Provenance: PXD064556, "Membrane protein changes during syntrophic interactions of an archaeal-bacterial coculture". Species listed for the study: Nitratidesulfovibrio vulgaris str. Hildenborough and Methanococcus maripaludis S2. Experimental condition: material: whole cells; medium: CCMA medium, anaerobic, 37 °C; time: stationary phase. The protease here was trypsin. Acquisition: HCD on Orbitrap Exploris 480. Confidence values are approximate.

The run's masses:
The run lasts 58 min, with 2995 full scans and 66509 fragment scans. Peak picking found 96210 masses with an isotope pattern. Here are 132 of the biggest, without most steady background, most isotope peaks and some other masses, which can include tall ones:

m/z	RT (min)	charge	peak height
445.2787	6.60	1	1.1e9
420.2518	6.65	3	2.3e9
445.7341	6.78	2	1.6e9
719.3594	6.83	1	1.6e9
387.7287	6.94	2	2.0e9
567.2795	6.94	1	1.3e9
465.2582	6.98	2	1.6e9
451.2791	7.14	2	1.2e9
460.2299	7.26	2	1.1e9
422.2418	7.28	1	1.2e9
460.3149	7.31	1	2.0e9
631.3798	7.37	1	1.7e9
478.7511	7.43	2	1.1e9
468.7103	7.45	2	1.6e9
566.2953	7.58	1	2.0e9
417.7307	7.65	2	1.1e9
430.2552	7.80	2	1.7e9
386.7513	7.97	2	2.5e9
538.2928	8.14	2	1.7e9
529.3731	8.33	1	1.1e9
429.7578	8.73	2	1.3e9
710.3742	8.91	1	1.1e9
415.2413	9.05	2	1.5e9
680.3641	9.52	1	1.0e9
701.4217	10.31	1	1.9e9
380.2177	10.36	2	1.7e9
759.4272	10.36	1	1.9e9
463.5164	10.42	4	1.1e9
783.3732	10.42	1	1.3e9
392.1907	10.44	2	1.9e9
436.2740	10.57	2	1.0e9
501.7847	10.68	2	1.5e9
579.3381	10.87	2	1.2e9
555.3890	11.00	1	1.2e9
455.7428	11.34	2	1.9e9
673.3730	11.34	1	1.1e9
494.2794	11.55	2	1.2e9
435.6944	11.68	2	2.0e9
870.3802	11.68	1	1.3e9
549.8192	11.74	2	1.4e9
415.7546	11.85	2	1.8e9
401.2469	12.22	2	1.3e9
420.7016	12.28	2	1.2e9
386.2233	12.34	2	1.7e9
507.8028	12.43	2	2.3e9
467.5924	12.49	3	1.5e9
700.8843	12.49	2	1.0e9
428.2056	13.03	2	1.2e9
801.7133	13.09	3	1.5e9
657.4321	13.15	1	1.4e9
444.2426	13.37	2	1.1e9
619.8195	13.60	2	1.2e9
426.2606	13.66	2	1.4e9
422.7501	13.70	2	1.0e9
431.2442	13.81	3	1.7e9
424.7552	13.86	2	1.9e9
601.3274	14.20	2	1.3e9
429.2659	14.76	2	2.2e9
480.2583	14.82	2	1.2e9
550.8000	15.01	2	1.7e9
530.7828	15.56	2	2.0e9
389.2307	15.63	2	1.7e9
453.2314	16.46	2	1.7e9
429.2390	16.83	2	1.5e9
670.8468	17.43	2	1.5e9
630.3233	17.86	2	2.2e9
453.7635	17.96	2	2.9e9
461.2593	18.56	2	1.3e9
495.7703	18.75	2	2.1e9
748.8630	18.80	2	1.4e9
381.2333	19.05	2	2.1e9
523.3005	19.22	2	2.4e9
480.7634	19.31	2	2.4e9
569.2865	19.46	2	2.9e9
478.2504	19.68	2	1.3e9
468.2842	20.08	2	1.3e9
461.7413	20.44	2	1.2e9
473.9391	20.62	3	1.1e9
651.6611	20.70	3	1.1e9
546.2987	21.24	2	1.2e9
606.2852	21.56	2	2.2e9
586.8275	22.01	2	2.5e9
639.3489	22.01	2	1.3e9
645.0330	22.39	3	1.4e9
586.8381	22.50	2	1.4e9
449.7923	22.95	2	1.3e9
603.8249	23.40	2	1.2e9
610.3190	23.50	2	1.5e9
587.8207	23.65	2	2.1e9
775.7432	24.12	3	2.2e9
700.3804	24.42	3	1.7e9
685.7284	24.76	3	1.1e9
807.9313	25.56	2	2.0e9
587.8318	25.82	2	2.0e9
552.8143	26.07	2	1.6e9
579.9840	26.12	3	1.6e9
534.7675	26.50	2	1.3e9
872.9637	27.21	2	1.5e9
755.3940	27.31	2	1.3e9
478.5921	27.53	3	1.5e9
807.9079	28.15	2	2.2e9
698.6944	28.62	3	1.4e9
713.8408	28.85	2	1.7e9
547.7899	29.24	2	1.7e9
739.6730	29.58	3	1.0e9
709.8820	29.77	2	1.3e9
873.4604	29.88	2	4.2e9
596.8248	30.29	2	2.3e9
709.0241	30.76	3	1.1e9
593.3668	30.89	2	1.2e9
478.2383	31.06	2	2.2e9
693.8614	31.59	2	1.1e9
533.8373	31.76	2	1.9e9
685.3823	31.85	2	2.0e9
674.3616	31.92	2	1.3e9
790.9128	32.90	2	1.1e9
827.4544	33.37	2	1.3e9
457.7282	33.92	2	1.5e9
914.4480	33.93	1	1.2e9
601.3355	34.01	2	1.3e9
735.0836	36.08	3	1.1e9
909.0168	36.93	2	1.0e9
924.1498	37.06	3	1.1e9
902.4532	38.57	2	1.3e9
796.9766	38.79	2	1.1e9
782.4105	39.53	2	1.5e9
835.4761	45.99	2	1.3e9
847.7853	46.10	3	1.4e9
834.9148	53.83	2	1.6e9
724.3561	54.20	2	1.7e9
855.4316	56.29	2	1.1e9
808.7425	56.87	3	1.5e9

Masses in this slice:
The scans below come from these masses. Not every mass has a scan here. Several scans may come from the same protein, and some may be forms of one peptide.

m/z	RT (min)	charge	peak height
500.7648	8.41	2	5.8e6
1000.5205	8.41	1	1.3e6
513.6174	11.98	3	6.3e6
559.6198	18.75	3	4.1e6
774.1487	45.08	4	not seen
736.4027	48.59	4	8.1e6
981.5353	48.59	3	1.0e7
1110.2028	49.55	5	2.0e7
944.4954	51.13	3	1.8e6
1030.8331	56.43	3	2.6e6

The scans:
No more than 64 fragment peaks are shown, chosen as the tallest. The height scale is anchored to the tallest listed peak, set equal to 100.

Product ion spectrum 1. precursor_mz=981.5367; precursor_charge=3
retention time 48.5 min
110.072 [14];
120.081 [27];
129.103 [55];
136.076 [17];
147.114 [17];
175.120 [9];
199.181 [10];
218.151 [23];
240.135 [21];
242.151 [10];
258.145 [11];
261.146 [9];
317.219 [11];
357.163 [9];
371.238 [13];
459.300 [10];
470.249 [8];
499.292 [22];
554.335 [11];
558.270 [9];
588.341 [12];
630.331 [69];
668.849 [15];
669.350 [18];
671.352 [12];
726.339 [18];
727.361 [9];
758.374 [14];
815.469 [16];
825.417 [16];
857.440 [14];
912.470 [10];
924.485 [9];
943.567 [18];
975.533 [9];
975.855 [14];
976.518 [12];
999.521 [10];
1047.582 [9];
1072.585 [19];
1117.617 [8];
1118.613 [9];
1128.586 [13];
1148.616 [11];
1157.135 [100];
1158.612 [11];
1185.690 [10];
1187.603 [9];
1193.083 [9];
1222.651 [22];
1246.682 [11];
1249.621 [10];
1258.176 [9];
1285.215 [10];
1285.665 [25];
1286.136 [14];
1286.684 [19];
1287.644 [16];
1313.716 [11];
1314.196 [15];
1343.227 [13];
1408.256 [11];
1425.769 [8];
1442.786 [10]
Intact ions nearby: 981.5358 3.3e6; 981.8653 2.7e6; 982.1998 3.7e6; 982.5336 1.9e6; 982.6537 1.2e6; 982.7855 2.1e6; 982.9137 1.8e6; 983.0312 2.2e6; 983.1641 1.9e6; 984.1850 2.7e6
Candidate sequences:
#1 KEIGAMPGQFQLSLQELEKQVEAAVAK: firm
Annotated peaks: y1 = 147.114, y2 = 218.151, y3 = 317.219, y5 = 459.300, y6 = 588.341, y8 = 815.469, y9 = 943.567, y11 = 1185.690, y13 = 1442.786, y21++ = 1157.135, y22++ = 1222.651, y23++ = 1258.176, y24++ = 1286.684, y25++ = 1343.227, b2 = 258.145, b5 = 499.292, b6 = 630.331, b9 = 912.470, b11 = 1187.603, b20++ = 1128.586, y1-H2O = 129.103, y13-NH3 = 1425.769, y21-NH3++ = 1148.616, b2-H2O = 240.135, prec-H2O+++ = 975.533, prec-NH3+++ = 975.855, QL internal = 242.151, GAMP internal = 357.163, PGQFQ internal = 558.270, PGQFQL internal = 671.352, immonium F = 120.081

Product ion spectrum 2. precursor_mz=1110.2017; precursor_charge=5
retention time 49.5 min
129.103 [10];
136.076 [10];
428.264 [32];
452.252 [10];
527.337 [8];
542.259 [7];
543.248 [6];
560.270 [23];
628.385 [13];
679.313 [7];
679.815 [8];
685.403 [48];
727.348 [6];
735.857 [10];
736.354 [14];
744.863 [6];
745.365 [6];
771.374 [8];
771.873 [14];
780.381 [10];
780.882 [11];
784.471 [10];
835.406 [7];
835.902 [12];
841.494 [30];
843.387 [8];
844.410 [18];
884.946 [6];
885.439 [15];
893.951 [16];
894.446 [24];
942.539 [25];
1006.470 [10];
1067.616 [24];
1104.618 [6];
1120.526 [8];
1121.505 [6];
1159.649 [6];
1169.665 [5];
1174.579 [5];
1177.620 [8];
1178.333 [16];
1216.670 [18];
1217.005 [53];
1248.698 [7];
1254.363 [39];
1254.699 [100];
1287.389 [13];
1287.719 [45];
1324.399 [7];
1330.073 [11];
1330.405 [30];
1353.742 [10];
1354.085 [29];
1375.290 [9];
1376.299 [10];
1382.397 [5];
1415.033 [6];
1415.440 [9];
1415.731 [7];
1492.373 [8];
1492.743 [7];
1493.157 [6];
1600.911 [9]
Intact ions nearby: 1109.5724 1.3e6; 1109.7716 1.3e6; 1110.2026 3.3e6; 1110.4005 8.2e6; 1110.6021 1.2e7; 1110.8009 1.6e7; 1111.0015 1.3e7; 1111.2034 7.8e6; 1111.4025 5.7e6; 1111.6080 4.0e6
Candidate sequences: unidentified

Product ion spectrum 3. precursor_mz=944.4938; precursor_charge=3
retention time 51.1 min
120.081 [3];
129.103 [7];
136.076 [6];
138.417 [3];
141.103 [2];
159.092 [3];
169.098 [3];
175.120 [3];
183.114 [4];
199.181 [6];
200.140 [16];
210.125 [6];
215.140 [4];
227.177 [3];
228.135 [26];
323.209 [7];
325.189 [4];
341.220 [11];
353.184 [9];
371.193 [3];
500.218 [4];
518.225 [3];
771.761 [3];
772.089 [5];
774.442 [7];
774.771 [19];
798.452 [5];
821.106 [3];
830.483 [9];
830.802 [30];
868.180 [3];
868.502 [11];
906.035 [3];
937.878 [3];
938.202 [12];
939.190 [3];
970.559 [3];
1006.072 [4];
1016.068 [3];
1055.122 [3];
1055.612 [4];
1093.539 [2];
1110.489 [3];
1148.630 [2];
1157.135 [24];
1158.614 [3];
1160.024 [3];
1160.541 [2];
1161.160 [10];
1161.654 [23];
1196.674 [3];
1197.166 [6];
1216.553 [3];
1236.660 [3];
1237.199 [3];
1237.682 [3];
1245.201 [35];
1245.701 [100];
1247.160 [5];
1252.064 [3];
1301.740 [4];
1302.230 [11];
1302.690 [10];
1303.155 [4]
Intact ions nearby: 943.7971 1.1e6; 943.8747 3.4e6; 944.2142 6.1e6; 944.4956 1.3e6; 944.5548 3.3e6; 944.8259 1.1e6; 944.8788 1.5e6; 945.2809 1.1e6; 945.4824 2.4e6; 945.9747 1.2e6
Candidate sequences:
#1 EIGAM[Oxidation]PGQFQLSLQELEKQVEAAVAK via the M+1 peak: tentative
Annotated peaks: y18++ = 1016.068, y21++ = 1157.135, b4 = 371.193, b5 = 518.225, y1-H2O = 129.103, y2-H2O = 200.140, y21-NH3++ = 1148.630, b4-H2O = 353.184, b5-H2O = 500.218, a2 = 215.140, immonium F = 120.081

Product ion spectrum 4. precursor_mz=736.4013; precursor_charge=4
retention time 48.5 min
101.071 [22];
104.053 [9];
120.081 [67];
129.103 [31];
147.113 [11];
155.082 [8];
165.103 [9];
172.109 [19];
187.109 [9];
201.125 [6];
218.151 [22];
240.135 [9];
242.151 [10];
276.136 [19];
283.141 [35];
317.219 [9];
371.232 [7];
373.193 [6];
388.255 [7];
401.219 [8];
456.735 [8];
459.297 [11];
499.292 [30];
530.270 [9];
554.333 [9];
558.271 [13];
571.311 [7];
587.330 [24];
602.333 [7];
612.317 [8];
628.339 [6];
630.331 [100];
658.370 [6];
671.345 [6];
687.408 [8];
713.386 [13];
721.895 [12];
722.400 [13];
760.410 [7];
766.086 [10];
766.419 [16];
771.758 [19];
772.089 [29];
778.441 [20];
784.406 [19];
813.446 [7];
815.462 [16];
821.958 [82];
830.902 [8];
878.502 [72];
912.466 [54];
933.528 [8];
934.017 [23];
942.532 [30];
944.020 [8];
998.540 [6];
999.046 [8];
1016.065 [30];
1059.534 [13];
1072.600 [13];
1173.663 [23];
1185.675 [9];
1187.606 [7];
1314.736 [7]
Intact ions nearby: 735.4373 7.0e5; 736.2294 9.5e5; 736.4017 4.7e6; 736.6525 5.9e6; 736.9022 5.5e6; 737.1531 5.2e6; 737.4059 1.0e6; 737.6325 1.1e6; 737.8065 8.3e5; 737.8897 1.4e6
The same neutral mass as scan 1, at another charge and at about the same time. Recurring here: scan 1's b9, b11, y1, y2, y3, y5, y8 and y11.
Candidate sequences:
#1 KEIGAMPGQFQLSLQELEKQVEAAVAK: firm
Annotated peaks: y1 = 147.113, y2 = 218.151, y3 = 317.219, y4 = 388.255, y5 = 459.297, y7 = 687.408, y8 = 815.462, y10 = 1072.600, y11 = 1185.675, y12 = 1314.736, y13++ = 721.895, y14++ = 778.441, y15++ = 821.958, y16++ = 878.502, y17++ = 942.532, y18++ = 1016.065, y21+++ = 771.758, b3 = 371.232, b5 = 499.292, b6 = 630.331, b8 = 784.406, b9 = 912.466, b9++ = 456.735, b10 = 1059.534, b10++ = 530.270, b11 = 1187.606, y1-H2O = 129.103, y2-NH3 = 201.125, y6-NH3 = 571.311, y13-NH3++ = 713.386, y15-NH3++ = 813.446, y17-H2O++ = 933.528, y17-NH3++ = 934.017, b2-H2O = 240.135, b6-H2O = 612.317, a6 = 602.333, PG internal = 155.082, QL internal = 242.151, QF internal = 276.136, PGQ internal = 283.141, IGAM internal = 373.193, PGQFQ internal = 558.271, immonium Q = 101.071, immonium M = 104.053, immonium F = 120.081, y13++ iso1 = 722.400, y21+++ iso1 = 772.089

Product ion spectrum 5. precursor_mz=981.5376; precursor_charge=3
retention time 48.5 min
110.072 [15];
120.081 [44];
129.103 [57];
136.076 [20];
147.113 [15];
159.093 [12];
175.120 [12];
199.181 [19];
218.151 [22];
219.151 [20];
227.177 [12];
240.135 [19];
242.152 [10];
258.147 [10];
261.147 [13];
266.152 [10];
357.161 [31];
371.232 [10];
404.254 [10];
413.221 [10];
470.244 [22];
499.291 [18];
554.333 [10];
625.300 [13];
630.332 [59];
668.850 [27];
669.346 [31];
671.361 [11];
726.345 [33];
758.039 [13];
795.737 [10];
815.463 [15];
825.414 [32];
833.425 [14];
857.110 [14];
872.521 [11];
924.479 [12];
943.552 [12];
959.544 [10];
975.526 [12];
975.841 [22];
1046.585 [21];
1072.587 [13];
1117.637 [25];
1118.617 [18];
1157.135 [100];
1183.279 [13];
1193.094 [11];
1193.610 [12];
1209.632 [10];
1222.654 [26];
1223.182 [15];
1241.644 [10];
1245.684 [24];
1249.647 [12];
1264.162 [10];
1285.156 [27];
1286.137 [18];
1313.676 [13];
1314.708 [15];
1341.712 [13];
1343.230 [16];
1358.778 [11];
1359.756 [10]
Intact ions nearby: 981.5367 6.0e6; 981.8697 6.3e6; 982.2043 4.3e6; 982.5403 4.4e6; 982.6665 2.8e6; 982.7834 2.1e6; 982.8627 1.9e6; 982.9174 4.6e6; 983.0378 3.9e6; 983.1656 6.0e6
The same precursor as scan 1 and at about the same time. The peaks in common include that scan's b6, y1, y2, y8, y9, y21++, y22++ and y25++.
Candidate sequences:
#1 KEIGAMPGQFQLSLQELEKQVEAAVAK: good
Annotated peaks: y1 = 147.113, y2 = 218.151, y8 = 815.463, y9 = 943.552, y10 = 1072.587, y12 = 1314.708, y21++ = 1157.135, y22++ = 1222.654, y25++ = 1343.230, b2 = 258.147, b3 = 371.232, b5 = 499.291, b6 = 630.332, b24++ = 1313.676, y1-H2O = 129.103, y23-NH3++ = 1249.647, b2-H2O = 240.135, prec-H2O+++ = 975.526, prec-NH3+++ = 975.841, IGA internal = 242.152, GAMP internal = 357.161, immonium F = 120.081

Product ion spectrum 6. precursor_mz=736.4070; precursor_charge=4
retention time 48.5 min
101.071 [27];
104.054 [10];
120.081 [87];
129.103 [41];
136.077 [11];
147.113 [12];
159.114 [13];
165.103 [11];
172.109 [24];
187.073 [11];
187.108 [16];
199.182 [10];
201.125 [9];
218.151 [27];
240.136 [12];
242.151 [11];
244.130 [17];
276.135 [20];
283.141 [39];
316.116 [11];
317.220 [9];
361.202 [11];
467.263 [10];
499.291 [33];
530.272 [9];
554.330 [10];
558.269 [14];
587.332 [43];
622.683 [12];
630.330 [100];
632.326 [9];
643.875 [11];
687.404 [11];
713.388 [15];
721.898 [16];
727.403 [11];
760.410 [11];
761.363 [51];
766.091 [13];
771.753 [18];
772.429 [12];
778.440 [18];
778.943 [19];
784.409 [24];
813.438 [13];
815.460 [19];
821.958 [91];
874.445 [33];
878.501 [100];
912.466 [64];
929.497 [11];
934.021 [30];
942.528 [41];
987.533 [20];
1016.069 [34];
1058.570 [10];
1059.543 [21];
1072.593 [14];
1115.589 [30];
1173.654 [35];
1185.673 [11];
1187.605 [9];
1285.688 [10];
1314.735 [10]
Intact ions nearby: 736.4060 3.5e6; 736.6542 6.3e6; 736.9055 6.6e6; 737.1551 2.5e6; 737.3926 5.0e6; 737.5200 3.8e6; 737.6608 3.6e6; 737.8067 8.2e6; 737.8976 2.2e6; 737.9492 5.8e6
Same neutral mass as scan 5, at another charge and at about the same time. The peaks in common include that scan's b5, b6, y1, y2, y8, y10 and y12.
Candidate sequences:
#1 KEIGAMPGQFQLSLQELEKQVEAAVAK: good
Annotated peaks: y1 = 147.113, y2 = 218.151, y3 = 317.220, y3++ = 159.114, y7 = 687.404, y8 = 815.460, y10 = 1072.593, y11 = 1185.673, y12 = 1314.735, y13++ = 721.898, y14++ = 778.440, y15++ = 821.958, y16++ = 878.501, y17++ = 942.528, y18++ = 1016.069, y21+++ = 771.753, b5 = 499.291, b6 = 630.330, b8 = 784.409, b9 = 912.466, b10 = 1059.543, b10++ = 530.272, b11 = 1187.605, y1-H2O = 129.103, y2-NH3 = 201.125, y13-NH3++ = 713.388, y15-NH3++ = 813.438, y17-NH3++ = 934.021, b2-H2O = 240.136, QL internal = 242.151, QF internal = 276.135, PGQ internal = 283.141, PGQFQ internal = 558.269, immonium Q = 101.071, immonium M = 104.054, immonium F = 120.081, y14++ iso1 = 778.943
Further peaks fit a co-eluting peptide: SVGLGALLGLDDWR (2+, m/z 736.41): b2 = 187.108, b3 = 244.130, y2 = 361.202, y6 = 761.363, y7 = 874.445, y8 = 987.533, y9 = 1058.570, y10 = 1115.589, y12 = 1285.688

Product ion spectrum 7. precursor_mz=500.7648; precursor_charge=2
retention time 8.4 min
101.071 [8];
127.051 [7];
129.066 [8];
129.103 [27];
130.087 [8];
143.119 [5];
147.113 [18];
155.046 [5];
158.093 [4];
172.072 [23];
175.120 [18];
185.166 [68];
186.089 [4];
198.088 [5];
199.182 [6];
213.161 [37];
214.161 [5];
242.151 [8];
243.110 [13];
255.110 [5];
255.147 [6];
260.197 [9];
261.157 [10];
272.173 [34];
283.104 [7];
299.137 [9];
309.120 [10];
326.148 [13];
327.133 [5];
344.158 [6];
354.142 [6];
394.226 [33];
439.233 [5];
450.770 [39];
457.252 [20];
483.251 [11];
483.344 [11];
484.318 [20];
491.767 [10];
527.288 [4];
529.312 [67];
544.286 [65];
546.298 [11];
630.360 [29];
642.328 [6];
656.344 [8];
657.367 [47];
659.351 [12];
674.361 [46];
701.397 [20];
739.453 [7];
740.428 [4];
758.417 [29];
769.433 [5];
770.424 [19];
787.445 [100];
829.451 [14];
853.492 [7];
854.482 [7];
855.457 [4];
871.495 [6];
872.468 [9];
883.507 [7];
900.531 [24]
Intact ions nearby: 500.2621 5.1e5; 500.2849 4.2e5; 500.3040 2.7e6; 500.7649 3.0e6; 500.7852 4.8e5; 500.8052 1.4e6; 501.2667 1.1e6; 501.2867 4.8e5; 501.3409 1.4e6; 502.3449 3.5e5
Candidate sequences:
#1 GNATISGQPR: good
Annotated peaks: y1 = 175.120, y2 = 272.173, y4 = 457.252, y5 = 544.286, y6 = 657.367, y7 = 758.417, y8 = 829.451, b2 = 172.072, b3 = 243.110, b4 = 344.158, y1-NH3 = 158.093, y2-NH3 = 255.147, b2-NH3 = 155.046, b4-H2O = 326.148, b4-NH3 = 327.133, b5-H2O = 439.233, immonium Q = 101.071
Further peaks fit a co-eluting peptide: VLIQRENK (2+, m/z 500.30): y1 = 147.113, b2 = 213.161, y2 = 261.157, y4 = 546.298, y5 = 674.361, b6 = 739.453, y6 = 787.445, b7 = 853.492, y7 = 900.531

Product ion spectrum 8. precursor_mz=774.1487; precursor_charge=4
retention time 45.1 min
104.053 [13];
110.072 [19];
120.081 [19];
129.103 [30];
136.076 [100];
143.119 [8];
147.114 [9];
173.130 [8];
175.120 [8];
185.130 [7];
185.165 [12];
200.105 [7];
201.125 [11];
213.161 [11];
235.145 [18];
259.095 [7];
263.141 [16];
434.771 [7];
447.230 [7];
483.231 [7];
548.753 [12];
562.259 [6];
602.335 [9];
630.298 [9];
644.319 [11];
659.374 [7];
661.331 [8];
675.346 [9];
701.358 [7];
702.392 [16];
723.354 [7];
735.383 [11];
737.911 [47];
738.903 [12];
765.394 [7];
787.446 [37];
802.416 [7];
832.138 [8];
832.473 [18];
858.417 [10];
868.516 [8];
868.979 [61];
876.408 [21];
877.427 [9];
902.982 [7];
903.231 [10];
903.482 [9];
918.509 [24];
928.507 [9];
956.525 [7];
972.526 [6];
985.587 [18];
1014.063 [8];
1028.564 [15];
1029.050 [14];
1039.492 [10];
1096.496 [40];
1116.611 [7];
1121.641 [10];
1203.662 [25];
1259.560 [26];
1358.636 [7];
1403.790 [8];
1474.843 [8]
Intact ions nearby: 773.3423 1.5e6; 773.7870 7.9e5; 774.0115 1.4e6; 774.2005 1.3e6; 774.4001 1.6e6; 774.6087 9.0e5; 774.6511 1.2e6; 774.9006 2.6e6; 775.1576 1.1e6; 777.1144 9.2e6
Candidate sequences: unidentified

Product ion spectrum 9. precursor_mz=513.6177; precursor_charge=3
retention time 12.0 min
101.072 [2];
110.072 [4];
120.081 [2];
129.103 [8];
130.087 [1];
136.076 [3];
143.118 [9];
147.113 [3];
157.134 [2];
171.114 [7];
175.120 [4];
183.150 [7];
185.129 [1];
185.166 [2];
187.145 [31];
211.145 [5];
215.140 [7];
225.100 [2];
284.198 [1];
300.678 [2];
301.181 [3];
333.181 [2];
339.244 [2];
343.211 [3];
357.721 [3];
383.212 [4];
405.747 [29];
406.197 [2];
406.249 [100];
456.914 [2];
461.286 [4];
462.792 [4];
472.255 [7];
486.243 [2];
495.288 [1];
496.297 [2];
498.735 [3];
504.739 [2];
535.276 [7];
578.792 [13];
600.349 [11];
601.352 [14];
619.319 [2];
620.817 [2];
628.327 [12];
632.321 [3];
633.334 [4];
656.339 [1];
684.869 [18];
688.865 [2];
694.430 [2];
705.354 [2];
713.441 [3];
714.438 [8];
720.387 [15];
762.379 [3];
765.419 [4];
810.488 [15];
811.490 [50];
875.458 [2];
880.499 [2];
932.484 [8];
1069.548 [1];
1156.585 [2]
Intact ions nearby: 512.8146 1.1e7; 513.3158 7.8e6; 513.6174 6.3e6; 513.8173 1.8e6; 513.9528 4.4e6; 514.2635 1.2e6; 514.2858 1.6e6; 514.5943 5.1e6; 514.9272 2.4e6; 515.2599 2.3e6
Candidate sequences:
#1 VAIVSHGLEGDTGRK: firm
Annotated peaks: y1 = 147.113, y4 = 461.286, y6 = 633.334, y7 = 762.379, y8 = 875.458, y9 = 932.484, y10 = 1069.548, y10++ = 535.276, y11 = 1156.585, y11++ = 578.792, y12++ = 628.327, y13++ = 684.869, y13+++ = 456.914, y14++ = 720.387, b2 = 171.114, b3 = 284.198, y1-H2O = 129.103, y1-NH3 = 130.087, y3-NH3 = 343.211, y12-H2O++ = 619.319, a2 = 143.118, immonium H = 110.072

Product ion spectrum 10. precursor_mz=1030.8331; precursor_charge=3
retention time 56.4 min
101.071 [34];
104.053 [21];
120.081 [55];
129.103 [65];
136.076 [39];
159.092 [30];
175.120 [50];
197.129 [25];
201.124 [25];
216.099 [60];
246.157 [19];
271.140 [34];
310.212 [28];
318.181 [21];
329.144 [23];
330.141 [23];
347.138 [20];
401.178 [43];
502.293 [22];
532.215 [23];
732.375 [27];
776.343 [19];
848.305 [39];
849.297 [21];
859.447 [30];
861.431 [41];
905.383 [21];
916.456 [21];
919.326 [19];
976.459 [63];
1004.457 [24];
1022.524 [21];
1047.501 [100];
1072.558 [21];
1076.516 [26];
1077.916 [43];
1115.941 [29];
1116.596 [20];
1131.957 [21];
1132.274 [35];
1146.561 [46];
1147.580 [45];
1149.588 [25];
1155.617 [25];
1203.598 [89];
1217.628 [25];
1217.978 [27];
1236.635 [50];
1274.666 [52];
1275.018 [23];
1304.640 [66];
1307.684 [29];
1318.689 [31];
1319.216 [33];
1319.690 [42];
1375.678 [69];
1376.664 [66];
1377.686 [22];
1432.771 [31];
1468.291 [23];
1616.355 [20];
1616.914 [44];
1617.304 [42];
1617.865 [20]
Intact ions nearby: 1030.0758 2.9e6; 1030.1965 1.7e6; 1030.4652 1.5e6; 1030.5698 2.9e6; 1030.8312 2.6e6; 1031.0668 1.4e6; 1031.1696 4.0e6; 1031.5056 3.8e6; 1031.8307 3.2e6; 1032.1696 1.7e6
Candidate sequences: unassigned

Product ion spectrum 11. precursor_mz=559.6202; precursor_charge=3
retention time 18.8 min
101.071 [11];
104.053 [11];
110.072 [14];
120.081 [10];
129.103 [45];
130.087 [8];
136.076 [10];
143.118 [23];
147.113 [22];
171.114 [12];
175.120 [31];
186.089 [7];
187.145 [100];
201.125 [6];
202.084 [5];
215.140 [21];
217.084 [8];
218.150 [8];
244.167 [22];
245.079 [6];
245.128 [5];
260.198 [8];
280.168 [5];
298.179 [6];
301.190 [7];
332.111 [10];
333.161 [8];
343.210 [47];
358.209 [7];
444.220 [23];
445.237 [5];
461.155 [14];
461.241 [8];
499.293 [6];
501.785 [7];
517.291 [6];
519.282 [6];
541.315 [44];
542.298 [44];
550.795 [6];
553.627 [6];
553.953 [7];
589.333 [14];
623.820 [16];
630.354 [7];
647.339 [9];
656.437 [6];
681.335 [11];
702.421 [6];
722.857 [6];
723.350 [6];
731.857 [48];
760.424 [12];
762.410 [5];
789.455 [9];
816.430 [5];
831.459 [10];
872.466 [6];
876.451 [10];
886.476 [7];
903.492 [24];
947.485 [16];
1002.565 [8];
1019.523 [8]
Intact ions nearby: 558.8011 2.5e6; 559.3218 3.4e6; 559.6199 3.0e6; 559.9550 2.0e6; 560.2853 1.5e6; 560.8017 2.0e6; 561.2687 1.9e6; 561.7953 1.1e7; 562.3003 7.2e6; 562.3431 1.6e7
Candidate sequences:
#1 TLTDDEVNSIKENAK: firm
Annotated peaks: y1 = 147.113, y2 = 218.150, y4 = 461.241, y5 = 589.333, y6 = 702.421, y7 = 789.455, y8 = 903.492, y9 = 1002.565, y9++ = 501.785, y11++ = 623.820, y12++ = 681.335, y13++ = 731.857, b2 = 215.140, y1-H2O = 129.103, y1-NH3 = 130.087, y2-NH3 = 201.125, y13-H2O++ = 722.857, y13-NH3++ = 723.350, b3-H2O = 298.179, a2 = 187.145, TDD internal = 332.111, TDDE internal = 461.155

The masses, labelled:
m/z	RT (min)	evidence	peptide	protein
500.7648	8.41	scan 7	GNATISGQPR	-
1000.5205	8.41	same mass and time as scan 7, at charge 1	GNATISGQPR	-
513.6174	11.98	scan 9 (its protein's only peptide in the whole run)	VAIVSHGLEGDTGRK	AB hydrolase-1 domain-containing protein (Q729W4) (rests on one peptide)
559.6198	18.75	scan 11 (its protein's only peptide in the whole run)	TLTDDEVNSIKENAK	Carbonic anhydrase (Gamma family Zn(II)-dependent enzymes) (Q6M168) (rests on one peptide)
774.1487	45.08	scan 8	not assigned	-
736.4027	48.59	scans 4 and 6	KEIGAMPGQFQLSLQELEKQVEAAVAK	hemB
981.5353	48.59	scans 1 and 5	KEIGAMPGQFQLSLQELEKQVEAAVAK	hemB
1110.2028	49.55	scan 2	not assigned	-
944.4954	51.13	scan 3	EIGAM[Oxidation]PGQFQLSLQELEKQVEAAVAK via the M+1 peak (uncertain)	hemB, if the peptide is right
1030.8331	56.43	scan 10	not assigned	-